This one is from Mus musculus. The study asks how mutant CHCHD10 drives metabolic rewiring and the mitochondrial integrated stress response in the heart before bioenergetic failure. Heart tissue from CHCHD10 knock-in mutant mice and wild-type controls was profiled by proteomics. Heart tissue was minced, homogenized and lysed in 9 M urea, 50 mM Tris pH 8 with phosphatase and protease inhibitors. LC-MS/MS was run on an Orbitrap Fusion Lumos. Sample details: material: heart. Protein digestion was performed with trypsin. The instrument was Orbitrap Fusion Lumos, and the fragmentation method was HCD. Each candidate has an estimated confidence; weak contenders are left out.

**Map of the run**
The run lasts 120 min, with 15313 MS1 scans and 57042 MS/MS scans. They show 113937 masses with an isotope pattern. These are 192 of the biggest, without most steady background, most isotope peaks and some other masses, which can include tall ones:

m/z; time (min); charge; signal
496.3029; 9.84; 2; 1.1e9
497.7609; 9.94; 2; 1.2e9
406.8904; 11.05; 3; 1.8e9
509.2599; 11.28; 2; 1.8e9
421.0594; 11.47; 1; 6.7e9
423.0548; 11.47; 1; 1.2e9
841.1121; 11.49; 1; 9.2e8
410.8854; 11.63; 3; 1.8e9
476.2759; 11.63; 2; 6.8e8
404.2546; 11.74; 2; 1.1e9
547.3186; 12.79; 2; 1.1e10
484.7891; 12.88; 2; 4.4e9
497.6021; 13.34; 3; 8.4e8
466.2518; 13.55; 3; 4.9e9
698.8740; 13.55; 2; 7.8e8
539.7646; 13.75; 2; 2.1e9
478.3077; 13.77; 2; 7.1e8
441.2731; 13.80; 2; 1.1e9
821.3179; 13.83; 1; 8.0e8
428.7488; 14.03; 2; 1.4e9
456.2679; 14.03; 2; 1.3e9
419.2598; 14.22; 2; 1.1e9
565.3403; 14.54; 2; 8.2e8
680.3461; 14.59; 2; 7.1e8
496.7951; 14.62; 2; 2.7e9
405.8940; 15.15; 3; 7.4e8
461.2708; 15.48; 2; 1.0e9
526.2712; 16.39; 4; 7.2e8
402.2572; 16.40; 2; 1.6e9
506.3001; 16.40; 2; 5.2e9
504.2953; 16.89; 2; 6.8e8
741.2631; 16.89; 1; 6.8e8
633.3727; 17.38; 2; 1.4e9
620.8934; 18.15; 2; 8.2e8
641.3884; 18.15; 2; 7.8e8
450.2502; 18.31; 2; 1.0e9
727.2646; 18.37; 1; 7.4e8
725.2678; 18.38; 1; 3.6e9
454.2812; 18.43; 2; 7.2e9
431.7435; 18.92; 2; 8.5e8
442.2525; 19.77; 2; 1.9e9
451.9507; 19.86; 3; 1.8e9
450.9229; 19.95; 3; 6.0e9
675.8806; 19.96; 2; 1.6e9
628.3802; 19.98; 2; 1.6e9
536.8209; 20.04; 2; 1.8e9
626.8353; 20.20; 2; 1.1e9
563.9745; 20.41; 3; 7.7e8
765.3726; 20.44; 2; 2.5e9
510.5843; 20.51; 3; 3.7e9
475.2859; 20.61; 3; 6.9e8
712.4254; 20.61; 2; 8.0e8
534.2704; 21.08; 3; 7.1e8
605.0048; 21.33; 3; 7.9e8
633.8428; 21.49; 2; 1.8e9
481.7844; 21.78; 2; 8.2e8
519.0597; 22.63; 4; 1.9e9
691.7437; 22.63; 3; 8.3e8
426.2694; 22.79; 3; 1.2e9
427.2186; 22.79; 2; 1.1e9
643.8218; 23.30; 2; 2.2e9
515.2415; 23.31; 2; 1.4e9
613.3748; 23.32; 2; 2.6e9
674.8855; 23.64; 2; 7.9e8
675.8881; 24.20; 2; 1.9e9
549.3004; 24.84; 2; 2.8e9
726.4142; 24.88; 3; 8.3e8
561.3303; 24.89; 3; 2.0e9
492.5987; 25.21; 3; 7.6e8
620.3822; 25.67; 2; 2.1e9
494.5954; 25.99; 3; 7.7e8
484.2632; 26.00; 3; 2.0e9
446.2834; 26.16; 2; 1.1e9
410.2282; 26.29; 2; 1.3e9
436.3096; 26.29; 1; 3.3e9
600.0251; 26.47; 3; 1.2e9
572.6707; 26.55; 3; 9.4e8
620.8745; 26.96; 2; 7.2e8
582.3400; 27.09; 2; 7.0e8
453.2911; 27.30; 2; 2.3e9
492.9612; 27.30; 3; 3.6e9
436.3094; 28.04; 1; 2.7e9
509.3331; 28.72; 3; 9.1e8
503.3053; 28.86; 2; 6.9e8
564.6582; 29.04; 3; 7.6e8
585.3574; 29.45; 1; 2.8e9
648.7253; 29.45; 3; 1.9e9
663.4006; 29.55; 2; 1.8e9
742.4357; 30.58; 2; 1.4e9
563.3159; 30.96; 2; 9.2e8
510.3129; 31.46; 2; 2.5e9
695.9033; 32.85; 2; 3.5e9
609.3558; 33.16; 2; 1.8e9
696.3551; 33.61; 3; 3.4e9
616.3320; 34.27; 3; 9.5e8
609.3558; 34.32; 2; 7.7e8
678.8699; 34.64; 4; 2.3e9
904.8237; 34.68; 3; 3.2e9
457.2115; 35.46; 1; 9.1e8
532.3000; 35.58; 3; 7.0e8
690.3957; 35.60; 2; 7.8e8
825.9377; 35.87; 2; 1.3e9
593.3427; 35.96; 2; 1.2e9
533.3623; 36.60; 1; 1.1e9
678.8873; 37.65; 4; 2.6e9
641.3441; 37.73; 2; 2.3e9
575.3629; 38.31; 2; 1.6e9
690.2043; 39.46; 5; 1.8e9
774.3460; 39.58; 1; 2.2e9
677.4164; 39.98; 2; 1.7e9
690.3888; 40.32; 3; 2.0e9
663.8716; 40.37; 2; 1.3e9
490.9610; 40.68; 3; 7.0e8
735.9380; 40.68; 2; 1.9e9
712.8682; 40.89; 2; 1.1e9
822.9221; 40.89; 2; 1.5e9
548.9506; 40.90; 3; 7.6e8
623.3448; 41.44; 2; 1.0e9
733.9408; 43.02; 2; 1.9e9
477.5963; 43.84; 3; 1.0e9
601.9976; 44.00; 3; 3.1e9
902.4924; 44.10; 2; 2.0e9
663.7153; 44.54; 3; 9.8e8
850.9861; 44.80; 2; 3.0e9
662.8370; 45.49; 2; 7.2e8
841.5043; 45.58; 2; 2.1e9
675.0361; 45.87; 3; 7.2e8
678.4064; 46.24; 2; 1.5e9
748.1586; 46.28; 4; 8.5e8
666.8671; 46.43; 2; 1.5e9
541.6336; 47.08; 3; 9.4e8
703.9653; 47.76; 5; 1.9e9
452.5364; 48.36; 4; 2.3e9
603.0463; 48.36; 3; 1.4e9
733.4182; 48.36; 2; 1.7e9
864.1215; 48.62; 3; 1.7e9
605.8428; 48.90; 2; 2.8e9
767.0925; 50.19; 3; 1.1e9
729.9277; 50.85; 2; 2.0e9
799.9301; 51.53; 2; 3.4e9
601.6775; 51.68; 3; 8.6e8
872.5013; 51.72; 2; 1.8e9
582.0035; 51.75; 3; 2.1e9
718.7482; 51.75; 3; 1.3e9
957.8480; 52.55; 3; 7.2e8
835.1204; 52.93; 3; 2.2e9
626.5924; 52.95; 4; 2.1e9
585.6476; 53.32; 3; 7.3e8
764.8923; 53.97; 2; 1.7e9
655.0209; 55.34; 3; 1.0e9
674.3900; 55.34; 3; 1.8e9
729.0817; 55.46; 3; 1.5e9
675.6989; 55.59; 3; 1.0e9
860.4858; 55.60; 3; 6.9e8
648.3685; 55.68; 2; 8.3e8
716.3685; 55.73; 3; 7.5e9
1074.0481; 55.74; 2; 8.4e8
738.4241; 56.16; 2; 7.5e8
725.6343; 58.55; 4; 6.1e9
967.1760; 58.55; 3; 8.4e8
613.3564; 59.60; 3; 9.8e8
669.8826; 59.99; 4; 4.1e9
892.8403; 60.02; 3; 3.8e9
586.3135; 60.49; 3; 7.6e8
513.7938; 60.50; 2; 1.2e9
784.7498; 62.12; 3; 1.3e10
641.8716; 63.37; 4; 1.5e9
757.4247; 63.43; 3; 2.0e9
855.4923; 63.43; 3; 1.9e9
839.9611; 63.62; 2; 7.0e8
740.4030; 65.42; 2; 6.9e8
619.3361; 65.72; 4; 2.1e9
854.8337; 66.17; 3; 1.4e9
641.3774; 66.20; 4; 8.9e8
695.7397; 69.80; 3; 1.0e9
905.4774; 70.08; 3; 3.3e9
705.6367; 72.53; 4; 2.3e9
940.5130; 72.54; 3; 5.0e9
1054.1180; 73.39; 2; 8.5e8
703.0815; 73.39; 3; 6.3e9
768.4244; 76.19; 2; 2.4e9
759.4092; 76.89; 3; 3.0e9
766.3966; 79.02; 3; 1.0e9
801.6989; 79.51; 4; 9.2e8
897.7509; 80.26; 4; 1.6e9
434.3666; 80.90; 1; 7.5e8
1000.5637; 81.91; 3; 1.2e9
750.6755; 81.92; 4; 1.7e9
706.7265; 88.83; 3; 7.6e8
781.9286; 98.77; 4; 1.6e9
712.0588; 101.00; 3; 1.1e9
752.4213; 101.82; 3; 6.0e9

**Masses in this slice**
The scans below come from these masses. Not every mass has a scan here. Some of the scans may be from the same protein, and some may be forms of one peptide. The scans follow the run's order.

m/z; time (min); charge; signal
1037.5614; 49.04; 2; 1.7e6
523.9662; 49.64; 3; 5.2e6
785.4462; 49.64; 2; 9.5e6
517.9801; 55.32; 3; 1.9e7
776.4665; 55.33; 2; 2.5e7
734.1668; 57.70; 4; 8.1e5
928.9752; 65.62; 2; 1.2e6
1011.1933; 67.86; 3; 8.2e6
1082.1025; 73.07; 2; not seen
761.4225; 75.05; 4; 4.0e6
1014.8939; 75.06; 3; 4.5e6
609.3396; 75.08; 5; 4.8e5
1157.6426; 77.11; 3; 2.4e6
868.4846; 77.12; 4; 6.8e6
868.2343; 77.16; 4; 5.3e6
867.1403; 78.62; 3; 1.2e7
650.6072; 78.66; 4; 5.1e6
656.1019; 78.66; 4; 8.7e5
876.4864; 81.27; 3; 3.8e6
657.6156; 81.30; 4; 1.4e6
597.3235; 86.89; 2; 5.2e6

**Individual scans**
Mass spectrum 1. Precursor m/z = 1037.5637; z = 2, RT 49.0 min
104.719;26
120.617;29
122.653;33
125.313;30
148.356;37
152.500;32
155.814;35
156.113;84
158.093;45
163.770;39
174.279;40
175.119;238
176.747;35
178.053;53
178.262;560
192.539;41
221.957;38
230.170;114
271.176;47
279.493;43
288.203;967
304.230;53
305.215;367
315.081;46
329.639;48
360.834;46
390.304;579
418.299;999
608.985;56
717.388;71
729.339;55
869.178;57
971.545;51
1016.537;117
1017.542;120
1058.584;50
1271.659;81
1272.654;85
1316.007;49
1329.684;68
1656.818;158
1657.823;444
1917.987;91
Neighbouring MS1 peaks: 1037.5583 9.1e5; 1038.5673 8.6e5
Fragment matches:
b1	418.299
y2	288.203
a1	390.304
whole tag	305.215
y1	175.119
y18	1656.818
y10 isotope	1017.542
y10	1016.537
y13 isotope	1272.654
y13	1271.659
y7	717.388
b8	971.545
b9	1058.584
y2-NH3	271.176
y1-NH3	158.093
Possible sequences: {"(tmtpro)-LPSGSGPASPTTGSAVDIR": 0.90}

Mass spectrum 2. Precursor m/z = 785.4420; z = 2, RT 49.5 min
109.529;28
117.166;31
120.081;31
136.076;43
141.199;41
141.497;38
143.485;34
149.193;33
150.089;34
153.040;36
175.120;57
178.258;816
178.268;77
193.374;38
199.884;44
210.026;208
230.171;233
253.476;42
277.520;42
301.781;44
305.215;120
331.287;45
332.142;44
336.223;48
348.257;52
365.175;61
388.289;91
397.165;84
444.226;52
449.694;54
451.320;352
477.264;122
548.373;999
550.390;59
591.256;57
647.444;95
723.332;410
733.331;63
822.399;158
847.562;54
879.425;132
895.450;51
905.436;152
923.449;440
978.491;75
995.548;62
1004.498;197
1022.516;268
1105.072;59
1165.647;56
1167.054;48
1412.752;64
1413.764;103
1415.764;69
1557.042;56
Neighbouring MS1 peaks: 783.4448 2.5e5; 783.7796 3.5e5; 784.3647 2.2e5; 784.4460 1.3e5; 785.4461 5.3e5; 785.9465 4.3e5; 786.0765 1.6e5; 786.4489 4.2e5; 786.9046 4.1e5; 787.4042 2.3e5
Fragment matches:
y2	548.373
b6	923.449
b4	723.332
y1	451.320
b7	1022.516
b7-H2O	1004.498
b5	822.399
b6-H2O	905.436
b2	477.264
whole tag	305.215
y3	647.444
y5	847.562
a6	895.450
Possible sequences: {"(tmtpro)-GDMDVTVPK(tmtpro)": 0.99}

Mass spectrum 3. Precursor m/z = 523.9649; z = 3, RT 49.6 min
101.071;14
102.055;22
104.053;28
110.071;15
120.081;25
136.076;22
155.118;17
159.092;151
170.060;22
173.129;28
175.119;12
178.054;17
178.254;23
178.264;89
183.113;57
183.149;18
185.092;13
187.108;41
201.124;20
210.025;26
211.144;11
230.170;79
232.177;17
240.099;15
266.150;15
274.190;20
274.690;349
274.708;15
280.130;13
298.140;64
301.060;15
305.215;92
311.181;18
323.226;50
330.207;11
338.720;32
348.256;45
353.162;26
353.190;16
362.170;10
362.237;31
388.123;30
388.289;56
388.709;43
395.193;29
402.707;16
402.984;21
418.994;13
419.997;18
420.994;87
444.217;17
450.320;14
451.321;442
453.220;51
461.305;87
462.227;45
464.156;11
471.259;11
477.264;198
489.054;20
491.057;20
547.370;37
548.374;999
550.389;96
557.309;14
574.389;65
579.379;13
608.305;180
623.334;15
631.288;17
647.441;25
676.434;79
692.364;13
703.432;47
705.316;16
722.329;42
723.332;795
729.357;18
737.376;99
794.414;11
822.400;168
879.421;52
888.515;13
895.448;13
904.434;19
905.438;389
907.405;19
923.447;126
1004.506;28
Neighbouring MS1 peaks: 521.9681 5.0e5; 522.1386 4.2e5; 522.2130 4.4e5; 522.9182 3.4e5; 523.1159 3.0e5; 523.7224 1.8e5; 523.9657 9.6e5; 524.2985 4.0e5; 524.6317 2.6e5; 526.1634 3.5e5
Same neutral mass as scan 2, at another charge and at about the same time. The peaks in common include that scan's b2, b4, b5, b6, y1, y2 and y3.
Fragment matches:
y2	548.374
b4	723.332
y1	451.321
b6-H2O	905.438
y2++	274.690
b2	477.264
b3	608.305
b5	822.400
b6	923.447
whole tag	305.215
internal-VT-H2O	183.113
b1	362.237
internal-VT-CO	173.129
b7-H2O	1004.506
immonium M	104.053
y3	647.441
internal-VT	201.124
b4-H2O	705.316
a6	895.448
Possible sequences: {"(tmtpro)-GDMDVTVPK(tmtpro)": 0.99}

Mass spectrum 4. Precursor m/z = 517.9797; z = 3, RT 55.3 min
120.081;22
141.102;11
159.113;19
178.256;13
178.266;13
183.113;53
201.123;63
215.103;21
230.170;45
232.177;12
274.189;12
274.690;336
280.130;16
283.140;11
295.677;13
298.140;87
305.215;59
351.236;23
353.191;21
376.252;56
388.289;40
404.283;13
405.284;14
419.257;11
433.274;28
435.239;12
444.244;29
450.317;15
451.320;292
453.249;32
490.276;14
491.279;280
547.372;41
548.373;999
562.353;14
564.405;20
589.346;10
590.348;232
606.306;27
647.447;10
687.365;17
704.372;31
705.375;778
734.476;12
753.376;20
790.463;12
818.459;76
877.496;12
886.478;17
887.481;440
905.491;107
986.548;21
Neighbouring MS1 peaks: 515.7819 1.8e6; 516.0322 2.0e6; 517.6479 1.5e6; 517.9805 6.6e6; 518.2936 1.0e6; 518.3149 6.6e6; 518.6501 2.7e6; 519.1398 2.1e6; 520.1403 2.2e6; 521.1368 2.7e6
Fragment matches:
y2	548.373
b4	705.375
b6-H2O	887.481
y2++	274.690
y1	451.320
b2	491.279
b3	590.348
b6	905.491
b5	818.459
internal-IS	201.123
whole tag	305.215
b1	376.252
internal-IS-H2O	183.113
b7-H2O	986.548
internal-DV	215.103
b4-H2O	687.365
a3	562.353
a6	877.496
a5	790.463
y4	734.476
y3	647.447
Possible sequences: {"(tmtpro)-ADVDISVPK(tmtpro)": 0.99}

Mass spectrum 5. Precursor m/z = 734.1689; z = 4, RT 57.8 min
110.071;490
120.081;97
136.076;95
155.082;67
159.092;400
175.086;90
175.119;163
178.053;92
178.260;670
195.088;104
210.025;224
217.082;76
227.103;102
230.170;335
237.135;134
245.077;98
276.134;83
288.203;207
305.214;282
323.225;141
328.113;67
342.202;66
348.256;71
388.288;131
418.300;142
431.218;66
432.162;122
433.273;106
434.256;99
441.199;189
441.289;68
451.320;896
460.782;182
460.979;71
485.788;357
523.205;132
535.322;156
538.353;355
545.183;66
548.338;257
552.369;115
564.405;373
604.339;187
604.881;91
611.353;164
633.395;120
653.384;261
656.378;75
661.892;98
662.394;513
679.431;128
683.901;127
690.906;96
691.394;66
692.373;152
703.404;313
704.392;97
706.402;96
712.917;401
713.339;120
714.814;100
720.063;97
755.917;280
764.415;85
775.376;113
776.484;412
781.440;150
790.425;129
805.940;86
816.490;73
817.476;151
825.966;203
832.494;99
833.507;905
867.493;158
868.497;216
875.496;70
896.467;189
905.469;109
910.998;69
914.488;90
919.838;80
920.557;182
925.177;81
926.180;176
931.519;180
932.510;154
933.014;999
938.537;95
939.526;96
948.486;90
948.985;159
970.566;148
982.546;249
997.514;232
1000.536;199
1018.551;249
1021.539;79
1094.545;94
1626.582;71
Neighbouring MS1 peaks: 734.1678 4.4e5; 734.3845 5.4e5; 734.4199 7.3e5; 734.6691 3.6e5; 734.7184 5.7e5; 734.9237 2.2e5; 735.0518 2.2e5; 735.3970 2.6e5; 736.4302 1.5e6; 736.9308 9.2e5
Fragment matches:
b12++	933.014
y5	833.507
y1	451.320
b7++	662.394
immonium H	110.071
y4	776.484
b8++	712.917
y2	564.405
y6++	485.788
whole tag	305.214
b7-H2O++	653.384
b5++	548.338
b13++	982.546
b10++	825.966
internal-PQ(deam)VD	441.199
y7++	535.322
y6	970.566
y3	679.431
b15+++	720.063
b6++	604.881
y12++	805.940
b11++	875.496
y14-H2O++	910.998
b3++	441.289
Possible sequences: {"(tmtpro)-GSK(tmtpro)VDIDTPQ(deam)VDVHGPDLK(tmtpro)": 0.90}

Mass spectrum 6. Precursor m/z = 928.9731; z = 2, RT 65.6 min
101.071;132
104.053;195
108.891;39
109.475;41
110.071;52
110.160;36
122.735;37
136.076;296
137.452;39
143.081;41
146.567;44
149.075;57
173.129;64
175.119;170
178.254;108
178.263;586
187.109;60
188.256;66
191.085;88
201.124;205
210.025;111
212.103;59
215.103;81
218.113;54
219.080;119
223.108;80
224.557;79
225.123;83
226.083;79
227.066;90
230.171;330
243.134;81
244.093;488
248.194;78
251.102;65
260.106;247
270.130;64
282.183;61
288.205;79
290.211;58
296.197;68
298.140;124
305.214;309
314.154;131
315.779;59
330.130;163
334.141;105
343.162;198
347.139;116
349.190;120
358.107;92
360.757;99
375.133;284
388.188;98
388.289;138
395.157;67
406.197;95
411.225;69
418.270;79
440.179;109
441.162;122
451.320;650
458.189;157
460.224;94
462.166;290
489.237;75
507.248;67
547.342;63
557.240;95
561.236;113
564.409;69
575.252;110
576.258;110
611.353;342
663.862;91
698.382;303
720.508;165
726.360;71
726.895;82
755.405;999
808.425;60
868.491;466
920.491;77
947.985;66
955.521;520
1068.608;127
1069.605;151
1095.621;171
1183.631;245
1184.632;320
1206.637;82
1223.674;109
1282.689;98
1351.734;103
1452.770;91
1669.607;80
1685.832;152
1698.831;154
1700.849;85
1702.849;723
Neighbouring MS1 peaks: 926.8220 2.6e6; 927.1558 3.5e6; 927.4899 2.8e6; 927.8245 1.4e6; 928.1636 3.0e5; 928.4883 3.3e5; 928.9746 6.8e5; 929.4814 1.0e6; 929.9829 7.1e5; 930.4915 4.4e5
Fragment matches:
y4	755.405
y1	451.320
y6	955.521
y5	868.491
y2	611.353
y8 isotope	1184.632
whole tag	305.214
y3	698.382
internal-SMQD	462.166
internal-MQD	375.133
y8	1183.631
b2	201.124
internal-QDV	343.162
immonium M	104.053
internal-DVD	330.130
internal-QDVD	458.189
y7 isotope	1069.605
immonium Q	101.071
b3-H2O	314.154
y7	1068.608
internal-SMQ	347.139
b5	575.252
y9	1282.689
b5-H2O	557.240
b4	460.224
a2	173.129
Possible sequences: {"ISMQDVDLSLGSC(cam)K(tmtpro)": 0.99}

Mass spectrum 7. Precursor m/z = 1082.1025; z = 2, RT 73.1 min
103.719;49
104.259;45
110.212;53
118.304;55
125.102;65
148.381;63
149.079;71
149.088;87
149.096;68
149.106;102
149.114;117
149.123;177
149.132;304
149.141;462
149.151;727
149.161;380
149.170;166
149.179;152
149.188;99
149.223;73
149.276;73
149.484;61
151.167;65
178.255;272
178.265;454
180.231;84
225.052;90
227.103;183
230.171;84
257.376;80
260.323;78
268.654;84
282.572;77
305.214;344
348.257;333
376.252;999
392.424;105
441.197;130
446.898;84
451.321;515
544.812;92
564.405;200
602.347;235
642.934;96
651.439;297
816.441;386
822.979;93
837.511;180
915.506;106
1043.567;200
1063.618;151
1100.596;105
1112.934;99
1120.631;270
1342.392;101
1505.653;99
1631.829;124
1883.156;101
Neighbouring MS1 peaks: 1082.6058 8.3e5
Fragment matches:
b1	376.252
y1	451.321
b5	816.441
whole tag	305.214
a1	348.257
y3	651.439
y7	1120.631
b3	602.347
b7	1043.567
y2	564.405
y4	837.511
y6	1063.618
internal-PEVD	441.197
b6	915.506
b8	1100.596
Possible sequences: {"(tmtpro)-APEVDVQGPEWSLK(tmtpro)": 0.99}

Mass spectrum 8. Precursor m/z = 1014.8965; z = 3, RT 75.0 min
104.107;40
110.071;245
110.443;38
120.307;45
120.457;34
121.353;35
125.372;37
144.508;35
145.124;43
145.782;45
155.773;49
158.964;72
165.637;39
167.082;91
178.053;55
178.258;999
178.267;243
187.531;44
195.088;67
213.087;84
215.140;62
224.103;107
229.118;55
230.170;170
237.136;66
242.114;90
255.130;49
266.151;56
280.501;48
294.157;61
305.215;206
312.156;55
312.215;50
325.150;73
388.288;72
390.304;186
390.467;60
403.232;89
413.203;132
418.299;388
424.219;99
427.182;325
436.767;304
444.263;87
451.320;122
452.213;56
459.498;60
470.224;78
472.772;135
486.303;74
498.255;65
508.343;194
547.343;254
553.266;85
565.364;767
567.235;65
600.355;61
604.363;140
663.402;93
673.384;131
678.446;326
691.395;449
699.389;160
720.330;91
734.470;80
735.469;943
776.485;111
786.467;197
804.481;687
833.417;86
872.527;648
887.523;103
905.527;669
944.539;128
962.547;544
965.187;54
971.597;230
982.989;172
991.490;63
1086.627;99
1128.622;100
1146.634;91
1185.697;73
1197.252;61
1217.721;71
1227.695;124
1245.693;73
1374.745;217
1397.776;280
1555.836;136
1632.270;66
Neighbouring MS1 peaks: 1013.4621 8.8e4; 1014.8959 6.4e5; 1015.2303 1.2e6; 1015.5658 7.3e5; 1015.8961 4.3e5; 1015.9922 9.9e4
Fragment matches:
y5	735.469
y3	565.364
b5	804.481
b6	905.527
y6	872.527
b7	962.547
b4	691.395
b1	418.299
y4	678.446
internal-PDVD	427.182
y6++	436.767
y11	1397.776
b2	547.343
immonium H	110.071
y7	971.597
b11	1374.745
whole tag	305.215
b5-H2O	786.467
y2	508.343
a1	390.304
y11++	699.389
b3	604.363
y13	1555.836
internal-PSVE	413.203
b4-H2O	673.384
b7-H2O	944.539
b10-H2O	1227.695
y1	451.320
a5	776.485
internal-GPS-H2O	224.103
b6-H2O	887.523
b9-H2O	1128.622
y8	1086.627
a4	663.402
b9	1146.634
internal-GPS	242.114
internal-PD	213.087
y7++	486.303
b10	1245.693
y9	1185.697
internal-HG	195.088
internal-VH	237.136
internal-IT	215.140
internal-VHG	294.157
internal-PDV	312.156
internal-VE	229.118
Possible sequences: {"(tmtpro)-IEGSITGPSVEIGTPDVDVHGLGGK(tmtpro)": 0.99}

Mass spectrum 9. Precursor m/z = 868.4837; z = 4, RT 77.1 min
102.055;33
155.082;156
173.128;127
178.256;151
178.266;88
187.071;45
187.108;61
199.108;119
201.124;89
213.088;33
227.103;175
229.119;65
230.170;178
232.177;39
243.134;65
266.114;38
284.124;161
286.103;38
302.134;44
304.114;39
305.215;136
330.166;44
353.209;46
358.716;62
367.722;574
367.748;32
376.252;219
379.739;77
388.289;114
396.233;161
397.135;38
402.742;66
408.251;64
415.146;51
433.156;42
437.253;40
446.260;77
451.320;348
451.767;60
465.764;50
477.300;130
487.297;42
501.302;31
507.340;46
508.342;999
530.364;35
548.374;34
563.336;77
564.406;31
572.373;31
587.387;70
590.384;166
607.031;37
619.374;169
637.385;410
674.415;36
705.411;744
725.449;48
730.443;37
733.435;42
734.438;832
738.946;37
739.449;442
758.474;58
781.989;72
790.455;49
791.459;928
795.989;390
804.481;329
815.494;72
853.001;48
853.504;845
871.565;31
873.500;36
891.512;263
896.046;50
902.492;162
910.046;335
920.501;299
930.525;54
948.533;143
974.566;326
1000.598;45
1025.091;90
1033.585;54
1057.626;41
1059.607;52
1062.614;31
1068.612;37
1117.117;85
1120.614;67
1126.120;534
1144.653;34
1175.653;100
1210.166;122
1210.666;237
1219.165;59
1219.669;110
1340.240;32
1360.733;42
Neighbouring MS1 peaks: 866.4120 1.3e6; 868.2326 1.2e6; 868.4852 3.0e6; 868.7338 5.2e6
Fragment matches:
y2	508.342
y5	791.459
b11++	853.504
y4	734.438
b4	705.411
y4++	367.722
b16++	1126.120
b9++	739.449
y3	637.385
b10++	795.989
y1	451.320
b12++	910.046
b5	804.481
b13++	974.566
y6	920.501
b6	891.512
b18-NH3++	1210.666
b1	376.252
internal-PE	227.103
y3-H2O	619.374
b3	590.384
y6-H2O	902.492
y5++	396.233
internal-EGP	284.124
internal-GP	155.082
b7	948.533
whole tag	305.215
b2	477.300
internal-SL-CO	173.128
b18-H2O++	1210.166
internal-PE-CO	199.108
b18++ isotope	1219.669
b17++	1175.653
b14++	1025.091
internal-SL	201.124
b16-H2O++	1117.117
internal-GPK(tmtpro)	587.387
y8	1120.614
internal-IE	243.134
internal-ID	229.119
y4-H2O++	358.716
internal-VS	187.108
b18++	1219.165
internal-PK(tmtpro)LD	758.474
y7	1033.585
b7-H2O	930.525
b15-H2O++	1059.607
internal-EG	187.071
internal-PK(tmtpro)LDIE	1000.598
internal-DVS	302.134
internal-TID	330.166
internal-ETSD	433.156
internal-TSD	304.114
internal-EGP-H2O	266.114
internal-TSD-H2O	286.103
b9-H2O++	730.443
b15++	1068.612
internal-SGPK(tmtpro)	674.415
b6-H2O	873.500
internal-PK(tmtpro)	530.364
immonium E	102.055
b20++	1340.240
b3-H2O	572.373
Possible sequences: {"(tmtpro)-ATIDVSGPK(tmtpro)LDIETSDVSLEGPEGK(tmtpro) picked at isotope +1": 0.99}

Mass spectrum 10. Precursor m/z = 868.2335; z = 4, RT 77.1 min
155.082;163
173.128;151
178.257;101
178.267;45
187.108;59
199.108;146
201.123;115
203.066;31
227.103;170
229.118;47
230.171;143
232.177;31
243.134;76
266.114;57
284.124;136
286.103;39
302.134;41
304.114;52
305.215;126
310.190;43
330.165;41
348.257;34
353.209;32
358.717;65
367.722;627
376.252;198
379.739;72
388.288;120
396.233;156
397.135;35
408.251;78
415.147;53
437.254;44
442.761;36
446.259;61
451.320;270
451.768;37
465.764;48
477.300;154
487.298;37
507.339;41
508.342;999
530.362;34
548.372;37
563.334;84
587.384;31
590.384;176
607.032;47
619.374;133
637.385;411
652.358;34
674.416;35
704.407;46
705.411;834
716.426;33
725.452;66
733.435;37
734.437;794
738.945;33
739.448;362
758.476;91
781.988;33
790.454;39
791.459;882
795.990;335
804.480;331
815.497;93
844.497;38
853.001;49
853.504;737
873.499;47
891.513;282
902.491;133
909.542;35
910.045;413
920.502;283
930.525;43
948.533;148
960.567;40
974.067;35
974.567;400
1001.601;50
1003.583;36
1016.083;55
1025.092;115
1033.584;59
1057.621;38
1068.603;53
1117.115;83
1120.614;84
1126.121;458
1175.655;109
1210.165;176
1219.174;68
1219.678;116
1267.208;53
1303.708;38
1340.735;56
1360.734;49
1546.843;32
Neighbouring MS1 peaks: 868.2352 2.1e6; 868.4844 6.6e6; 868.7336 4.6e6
Fragment matches:
y2	508.342
y5	791.459
b4	705.411
y4	734.437
b11++	853.504
y4++	367.722
b16++	1126.121
b12++	910.045
y3	637.385
b13++	974.567
b9++	739.448
b10++	795.990
b5	804.480
y6	920.502
b6	891.513
y1	451.320
b1	376.252
b3	590.384
b18-H2O++	1210.165
internal-PE	227.103
internal-GP	155.082
y5++	396.233
b2	477.300
internal-SL-CO	173.128
b7	948.533
internal-PE-CO	199.108
internal-EGP	284.124
y6-H2O	902.491
y3-H2O	619.374
whole tag	305.215
y9	1219.678
internal-SL	201.123
b14++	1025.092
b17++	1175.655
internal-PK(tmtpro)LD	758.476
y8	1120.614
b16-H2O++	1117.115
internal-IE	243.134
b18++	1219.174
y4-H2O++	358.717
y7	1033.584
internal-VS	187.108
internal-EGP-H2O	266.114
b14-H2O++	1016.083
b19-NH3++	1267.208
b15++	1068.603
internal-TSD	304.114
b6-H2O	873.499
internal-ID	229.118
b7-H2O	930.525
y3-H2O++	310.190
internal-DVS	302.134
internal-TID	330.165
internal-TSD-H2O	286.103
b11-H2O++	844.497
internal-SGPK(tmtpro)	674.416
internal-PK(tmtpro)	530.362
a1	348.257
y4-H2O	716.426
internal-GPK(tmtpro)	587.384
internal-SD	203.066
Possible sequences: {"(tmtpro)-ATIDVSGPK(tmtpro)LDIETSDVSLEGPEGK(tmtpro)": 0.99}

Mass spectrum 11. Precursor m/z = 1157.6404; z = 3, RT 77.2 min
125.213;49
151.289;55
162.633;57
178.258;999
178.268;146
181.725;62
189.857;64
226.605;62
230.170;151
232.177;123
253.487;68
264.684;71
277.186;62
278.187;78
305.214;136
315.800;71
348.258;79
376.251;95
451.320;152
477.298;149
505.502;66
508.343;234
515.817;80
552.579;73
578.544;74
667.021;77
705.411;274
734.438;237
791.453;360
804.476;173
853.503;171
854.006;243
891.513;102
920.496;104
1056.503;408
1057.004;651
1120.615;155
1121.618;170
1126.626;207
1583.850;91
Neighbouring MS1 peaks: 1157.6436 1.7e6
Fragment matches:
y5	791.453
b4	705.411
b11++ isotope	854.006
y4	734.438
y2	508.343
b5	804.476
b11++	853.503
y8 isotope	1121.618
y8	1120.615
y1	451.320
b2	477.298
whole tag	305.214
y6	920.496
b6	891.513
b1	376.251
a1	348.258
Possible sequences: {"(tmtpro)-ATIDVSGPK(tmtpro)LDIETSDVSLEGPEGK(tmtpro) picked at isotope +1": 0.99}

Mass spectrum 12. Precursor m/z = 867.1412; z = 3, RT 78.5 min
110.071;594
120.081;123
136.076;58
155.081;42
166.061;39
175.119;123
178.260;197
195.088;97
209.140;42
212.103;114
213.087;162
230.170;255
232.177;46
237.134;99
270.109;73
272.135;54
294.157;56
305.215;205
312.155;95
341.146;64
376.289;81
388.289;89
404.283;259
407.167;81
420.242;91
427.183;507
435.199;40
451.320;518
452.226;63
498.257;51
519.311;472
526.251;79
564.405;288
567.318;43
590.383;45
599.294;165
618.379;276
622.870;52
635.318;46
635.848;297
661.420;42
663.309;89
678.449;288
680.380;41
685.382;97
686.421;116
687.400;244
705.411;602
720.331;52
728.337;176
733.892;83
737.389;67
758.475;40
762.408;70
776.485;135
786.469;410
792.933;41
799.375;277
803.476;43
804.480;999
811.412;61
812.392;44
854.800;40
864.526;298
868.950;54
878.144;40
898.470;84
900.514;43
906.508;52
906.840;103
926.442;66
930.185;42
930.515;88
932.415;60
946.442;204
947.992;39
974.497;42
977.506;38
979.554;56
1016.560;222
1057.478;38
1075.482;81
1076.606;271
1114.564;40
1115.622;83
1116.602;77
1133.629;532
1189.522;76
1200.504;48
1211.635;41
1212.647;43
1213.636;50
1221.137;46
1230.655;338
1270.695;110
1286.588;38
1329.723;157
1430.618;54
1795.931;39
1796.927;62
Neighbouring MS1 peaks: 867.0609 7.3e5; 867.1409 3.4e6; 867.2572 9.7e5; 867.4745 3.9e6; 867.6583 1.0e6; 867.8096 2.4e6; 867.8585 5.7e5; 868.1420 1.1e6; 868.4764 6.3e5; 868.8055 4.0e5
Fragment matches:
b5	804.480
b4	705.411
immonium H	110.071
y7	1133.629
y1	451.320
internal-PDVD	427.183
b2	519.311
b5-H2O	786.469
b9	1230.655
y4	864.526
y8++	635.848
y2	564.405
y3	678.449
b3	618.379
y6	1076.606
b1	404.283
b4-H2O	687.400
b7	1016.560
whole tag	305.215
internal-PD	213.087
b10	1329.723
a5	776.485
y8	1270.695
internal-VH	237.134
internal-HG	195.088
y9++	685.382
internal-VPD	312.155
internal-PDVDVH	663.309
y13++	898.470
b8	1115.622
b11++	733.892
internal-HGPD	407.167
a1	376.289
internal-PDVDV	526.251
y7-NH3	1116.602
internal-GPD	270.109
b12++	762.408
y13 isotope	1796.927
internal-VHG	294.157
y5	979.554
a3	590.383
y7++	567.318
b9-H2O	1212.647
y3-NH3	661.420
internal-VH-CO	209.140
internal-GP	155.081
y13	1795.931
Possible sequences: {"(tmtpro)-VDVSVPDVDVHGPDWNLK(tmtpro)": 0.99}

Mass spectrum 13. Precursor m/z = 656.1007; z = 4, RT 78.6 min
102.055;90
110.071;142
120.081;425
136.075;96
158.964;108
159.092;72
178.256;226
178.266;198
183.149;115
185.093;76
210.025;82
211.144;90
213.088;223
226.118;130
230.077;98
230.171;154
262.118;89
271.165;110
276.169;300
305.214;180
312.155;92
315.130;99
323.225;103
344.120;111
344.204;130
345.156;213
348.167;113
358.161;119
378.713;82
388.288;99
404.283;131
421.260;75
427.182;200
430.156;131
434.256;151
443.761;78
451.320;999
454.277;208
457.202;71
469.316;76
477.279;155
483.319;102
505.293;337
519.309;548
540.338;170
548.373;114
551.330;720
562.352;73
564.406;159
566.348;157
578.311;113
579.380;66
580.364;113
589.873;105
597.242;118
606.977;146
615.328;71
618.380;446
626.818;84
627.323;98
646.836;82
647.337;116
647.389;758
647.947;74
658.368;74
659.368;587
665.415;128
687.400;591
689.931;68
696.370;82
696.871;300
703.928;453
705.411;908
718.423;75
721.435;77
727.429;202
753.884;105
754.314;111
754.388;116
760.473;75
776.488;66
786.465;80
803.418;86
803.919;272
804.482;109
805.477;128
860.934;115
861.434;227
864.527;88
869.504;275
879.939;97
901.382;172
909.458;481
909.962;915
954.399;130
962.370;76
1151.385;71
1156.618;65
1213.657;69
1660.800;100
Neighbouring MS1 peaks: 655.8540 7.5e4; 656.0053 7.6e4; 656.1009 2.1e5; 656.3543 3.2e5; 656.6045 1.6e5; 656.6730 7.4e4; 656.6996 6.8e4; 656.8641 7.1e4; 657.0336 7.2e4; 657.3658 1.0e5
Against scan 12, this peptide measures about 21.97 Da heavier. Shared peaks include scan 12's b1, b2, b3, b4, b5, y1, y2 and y4. Moved by the same mass, divided by the ion's charge: that scan's y7++ to 578.311, y8++ to 646.836, y9++ to 696.370, y13++ to 909.458.
Fragment matches:
y1	451.320
y13++ isotope	909.962
b4	705.411
b4-H2O	687.400
b2	519.309
y13++	909.458
b3	618.380
y12++ isotope	861.434
internal-PDVD	427.182
whole tag	305.214
y2	564.406
immonium H	110.071
b1	404.283
y10++ isotope	754.388
y8++ isotope	647.337
y12++	860.934
y7++	578.311
b5	804.482
y10++	753.884
internal-VPD	312.155
y4	864.527
y11++	803.418
y9++	696.370
y8++	646.836
b5-H2O	786.465
immonium W	159.092
a5	776.488
Possible sequences: {"(tmtpro)-VDVSVPDVDVHGPDWNLK(tmtpro) and a sodium ion in place of a proton (+21.982 Da), position not fixed by the fragments": 0.90}

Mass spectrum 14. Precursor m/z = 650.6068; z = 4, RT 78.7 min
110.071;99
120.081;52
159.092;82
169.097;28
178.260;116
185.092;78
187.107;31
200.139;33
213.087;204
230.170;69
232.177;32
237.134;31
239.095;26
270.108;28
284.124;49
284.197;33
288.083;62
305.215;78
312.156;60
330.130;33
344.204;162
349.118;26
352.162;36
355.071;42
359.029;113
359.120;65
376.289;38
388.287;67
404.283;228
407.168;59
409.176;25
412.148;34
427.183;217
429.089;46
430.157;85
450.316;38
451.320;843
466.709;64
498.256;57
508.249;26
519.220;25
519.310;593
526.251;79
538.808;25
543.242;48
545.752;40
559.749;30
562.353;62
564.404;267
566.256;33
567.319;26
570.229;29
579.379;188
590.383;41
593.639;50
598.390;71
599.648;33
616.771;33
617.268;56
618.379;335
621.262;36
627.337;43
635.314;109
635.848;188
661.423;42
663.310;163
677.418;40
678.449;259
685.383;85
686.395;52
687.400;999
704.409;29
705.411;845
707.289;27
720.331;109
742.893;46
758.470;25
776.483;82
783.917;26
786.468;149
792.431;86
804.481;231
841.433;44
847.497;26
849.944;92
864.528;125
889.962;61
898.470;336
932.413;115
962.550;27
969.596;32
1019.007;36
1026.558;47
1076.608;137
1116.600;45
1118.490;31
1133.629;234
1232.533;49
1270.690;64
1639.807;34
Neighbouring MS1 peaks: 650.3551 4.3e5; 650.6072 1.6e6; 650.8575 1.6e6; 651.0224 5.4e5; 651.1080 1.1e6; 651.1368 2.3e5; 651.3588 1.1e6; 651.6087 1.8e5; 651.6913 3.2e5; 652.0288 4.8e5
Same neutral mass as scan 12, in a different charge state and at about the same time. The peaks in common include that scan's y4, y6, y7, y7++, y8, y8++, y9++ and y13++.
Fragment matches:
b4-H2O	687.400
b4	705.411
y1	451.320
b2	519.310
y13++	898.470
b3	618.379
y2	564.404
y3	678.449
y7	1133.629
b5	804.481
b1	404.283
internal-PDVD	427.183
internal-PD	213.087
y8++	635.848
internal-PDVDVH	663.310
b5-H2O	786.468
y6	1076.608
y4	864.528
immonium H	110.071
y12++	849.944
y11++	792.431
y9++	685.383
a5	776.483
immonium W	159.092
internal-PDVDV	526.251
internal-PD-CO	185.092
whole tag	305.215
y8	1270.690
y13-NH3++	889.962
internal-VPD	312.156
internal-HGPD	407.168
y10++	742.893
y7-NH3	1116.600
y12-NH3++	841.433
y8-NH3++	627.337
y3-NH3	661.423
a3	590.383
a4	677.418
a1	376.289
internal-DVH	352.162
internal-DVD	330.130
internal-VH	237.134
internal-VS	187.107
internal-GPD	270.108
internal-VS-H2O	169.097
y7++	567.319
y11-NH3++	783.917
y4-NH3	847.497
y6++	538.808
Possible sequences: {"(tmtpro)-VDVSVPDVDVHGPDWNLK(tmtpro)": 0.99}

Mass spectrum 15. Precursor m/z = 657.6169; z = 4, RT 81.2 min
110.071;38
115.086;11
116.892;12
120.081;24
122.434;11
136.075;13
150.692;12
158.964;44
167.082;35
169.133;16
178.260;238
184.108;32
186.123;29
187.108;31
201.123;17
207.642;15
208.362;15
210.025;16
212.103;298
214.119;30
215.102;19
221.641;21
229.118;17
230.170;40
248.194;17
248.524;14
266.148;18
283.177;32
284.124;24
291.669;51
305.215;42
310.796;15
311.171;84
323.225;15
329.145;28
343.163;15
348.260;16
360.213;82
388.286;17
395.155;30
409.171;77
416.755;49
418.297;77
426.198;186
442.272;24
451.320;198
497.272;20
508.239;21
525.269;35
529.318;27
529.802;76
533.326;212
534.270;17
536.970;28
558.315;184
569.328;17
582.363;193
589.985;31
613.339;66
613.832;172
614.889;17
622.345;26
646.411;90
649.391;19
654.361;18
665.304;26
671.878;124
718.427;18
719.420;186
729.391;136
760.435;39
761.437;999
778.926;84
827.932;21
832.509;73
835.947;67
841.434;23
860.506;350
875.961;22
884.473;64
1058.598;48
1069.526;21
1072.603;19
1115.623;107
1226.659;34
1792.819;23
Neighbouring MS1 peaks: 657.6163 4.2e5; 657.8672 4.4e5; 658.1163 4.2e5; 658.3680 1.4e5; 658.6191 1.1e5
Fragment matches:
b4	761.437
b5	860.506
internal-PN	212.103
b2	533.326
y1	451.320
y2	582.363
y3	719.420
internal-DVPN	426.198
y7++	558.315
y8-NH3++	613.832
y10++	729.391
y9++	671.878
y7	1115.623
b3	646.411
y11++	778.926
internal-VPN	311.171
y3++	360.213
b1	418.297
y6++	529.802
y4	832.509
y12++	835.947
y8-H2O++	613.339
y13++	884.473
y4++	416.755
y6	1058.598
whole tag	305.215
immonium H	110.071
internal-PNVDV	525.269
y8-NH3	1226.659
internal-PN-CO	184.108
y13+++	589.985
internal-DV-CO	187.108
internal-NV	214.119
internal-NV-CO	186.123
internal-NVD	329.145
y8++	622.345
internal-GPE	284.124
y13-NH3++	875.961
internal-DV	215.102
internal-DI	229.118
internal-DI-CO	201.123
internal-DVQ	343.163
Possible sequences: {"(tmtpro)-LDIDVPNVDVQGPELHMK(tmtpro)": 0.99}

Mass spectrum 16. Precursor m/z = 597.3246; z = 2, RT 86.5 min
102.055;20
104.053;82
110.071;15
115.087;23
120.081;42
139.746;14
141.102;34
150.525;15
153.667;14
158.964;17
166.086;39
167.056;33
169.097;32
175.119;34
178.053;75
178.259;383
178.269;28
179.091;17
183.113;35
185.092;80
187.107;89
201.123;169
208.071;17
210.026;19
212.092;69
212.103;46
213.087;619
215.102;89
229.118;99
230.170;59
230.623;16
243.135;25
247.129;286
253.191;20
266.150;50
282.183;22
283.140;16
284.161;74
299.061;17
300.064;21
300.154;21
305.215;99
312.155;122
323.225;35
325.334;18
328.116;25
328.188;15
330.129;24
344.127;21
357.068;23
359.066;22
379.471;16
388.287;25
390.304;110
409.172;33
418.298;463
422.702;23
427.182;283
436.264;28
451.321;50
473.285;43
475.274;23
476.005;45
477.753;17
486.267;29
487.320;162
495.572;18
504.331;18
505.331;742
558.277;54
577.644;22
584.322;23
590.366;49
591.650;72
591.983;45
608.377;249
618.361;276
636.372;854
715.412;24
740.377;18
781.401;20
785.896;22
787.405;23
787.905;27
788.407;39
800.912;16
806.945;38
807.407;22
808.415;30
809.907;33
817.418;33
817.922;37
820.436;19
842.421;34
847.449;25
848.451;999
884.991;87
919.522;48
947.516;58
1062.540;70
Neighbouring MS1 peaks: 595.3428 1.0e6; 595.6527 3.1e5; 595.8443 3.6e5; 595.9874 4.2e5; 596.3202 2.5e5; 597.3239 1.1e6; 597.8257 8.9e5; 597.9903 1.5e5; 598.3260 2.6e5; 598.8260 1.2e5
Fragment matches:
b5	848.451
b3	636.372
b2	505.331
internal-PD	213.087
b1	418.298
y2	247.129
internal-PDVD	427.182
b3-H2O	618.361
a3	608.377
b2-H2O	487.320
internal-PDV	312.155
a1	390.304
y2-H2O	229.118
whole tag	305.215
internal-DV-CO	187.107
internal-DV	215.102
immonium M	104.053
internal-PD-CO	185.092
b7	1062.540
b6	947.516
y5	558.277
a6	919.522
b4-H2O	715.412
internal-DVD	330.129
internal-MPD	344.127
y3-H2O	328.188
Possible sequences: {"(tmtpro)-ISMPDVDL": 0.95}

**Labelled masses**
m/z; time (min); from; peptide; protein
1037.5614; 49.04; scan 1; (tmtpro)-LPSGSGPASPTTGSAVDIR; Ahnak
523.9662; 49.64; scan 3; (tmtpro)-GDMDVTVPK(tmtpro); Ahnak
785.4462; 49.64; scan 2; (tmtpro)-GDMDVTVPK(tmtpro); Ahnak
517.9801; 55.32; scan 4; (tmtpro)-ADVDISVPK(tmtpro); Ahnak
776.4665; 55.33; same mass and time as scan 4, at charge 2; (tmtpro)-ADVDISVPK(tmtpro); Ahnak
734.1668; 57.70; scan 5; (tmtpro)-GSK(tmtpro)VDIDTPQ(deam)VDVHGPDLK(tmtpro); Ahnak
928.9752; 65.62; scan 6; ISMQDVDLSLGSC(cam)K(tmtpro); Ahnak
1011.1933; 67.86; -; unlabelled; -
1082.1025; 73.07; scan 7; (tmtpro)-APEVDVQGPEWSLK(tmtpro); Ahnak
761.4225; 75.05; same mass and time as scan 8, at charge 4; (tmtpro)-IEGSITGPSVEIGTPDVDVHGLGGK(tmtpro); Ahnak
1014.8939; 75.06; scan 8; (tmtpro)-IEGSITGPSVEIGTPDVDVHGLGGK(tmtpro); Ahnak
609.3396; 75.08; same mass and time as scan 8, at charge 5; (tmtpro)-IEGSITGPSVEIGTPDVDVHGLGGK(tmtpro); Ahnak
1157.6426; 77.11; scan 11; (tmtpro)-ATIDVSGPK(tmtpro)LDIETSDVSLEGPEGK(tmtpro) picked at isotope +1; Ahnak
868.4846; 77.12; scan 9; (tmtpro)-ATIDVSGPK(tmtpro)LDIETSDVSLEGPEGK(tmtpro) picked at isotope +1; Ahnak
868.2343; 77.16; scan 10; (tmtpro)-ATIDVSGPK(tmtpro)LDIETSDVSLEGPEGK(tmtpro); Ahnak
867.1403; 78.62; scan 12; (tmtpro)-VDVSVPDVDVHGPDWNLK(tmtpro); Ahnak
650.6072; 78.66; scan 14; (tmtpro)-VDVSVPDVDVHGPDWNLK(tmtpro); Ahnak
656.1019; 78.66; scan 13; (tmtpro)-VDVSVPDVDVHGPDWNLK(tmtpro), carrying a sodium ion in place of a proton (+21.982 Da) at an undetermined site; Ahnak
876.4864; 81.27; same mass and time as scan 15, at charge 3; (tmtpro)-LDIDVPNVDVQGPELHMK(tmtpro); Ahnak
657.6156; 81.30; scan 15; (tmtpro)-LDIDVPNVDVQGPELHMK(tmtpro); Ahnak
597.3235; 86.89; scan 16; (tmtpro)-ISMPDVDL; Ahnak

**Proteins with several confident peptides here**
- Scans 1, 2, 3, 4, 5, 6, 7, 8, 9, 10, 11, 12, 13, 14, 15 and 16: 11 peptides of AHNAK nucleoprotein (Ahnak, E9Q616). These scans cover residues 209-227, 410-434, 506-519, 698-705, 729-747, 858-875, 979-996, 1024-1032, 1111-1124, 1152-1176 and 1210-1218 of its 5656 residues.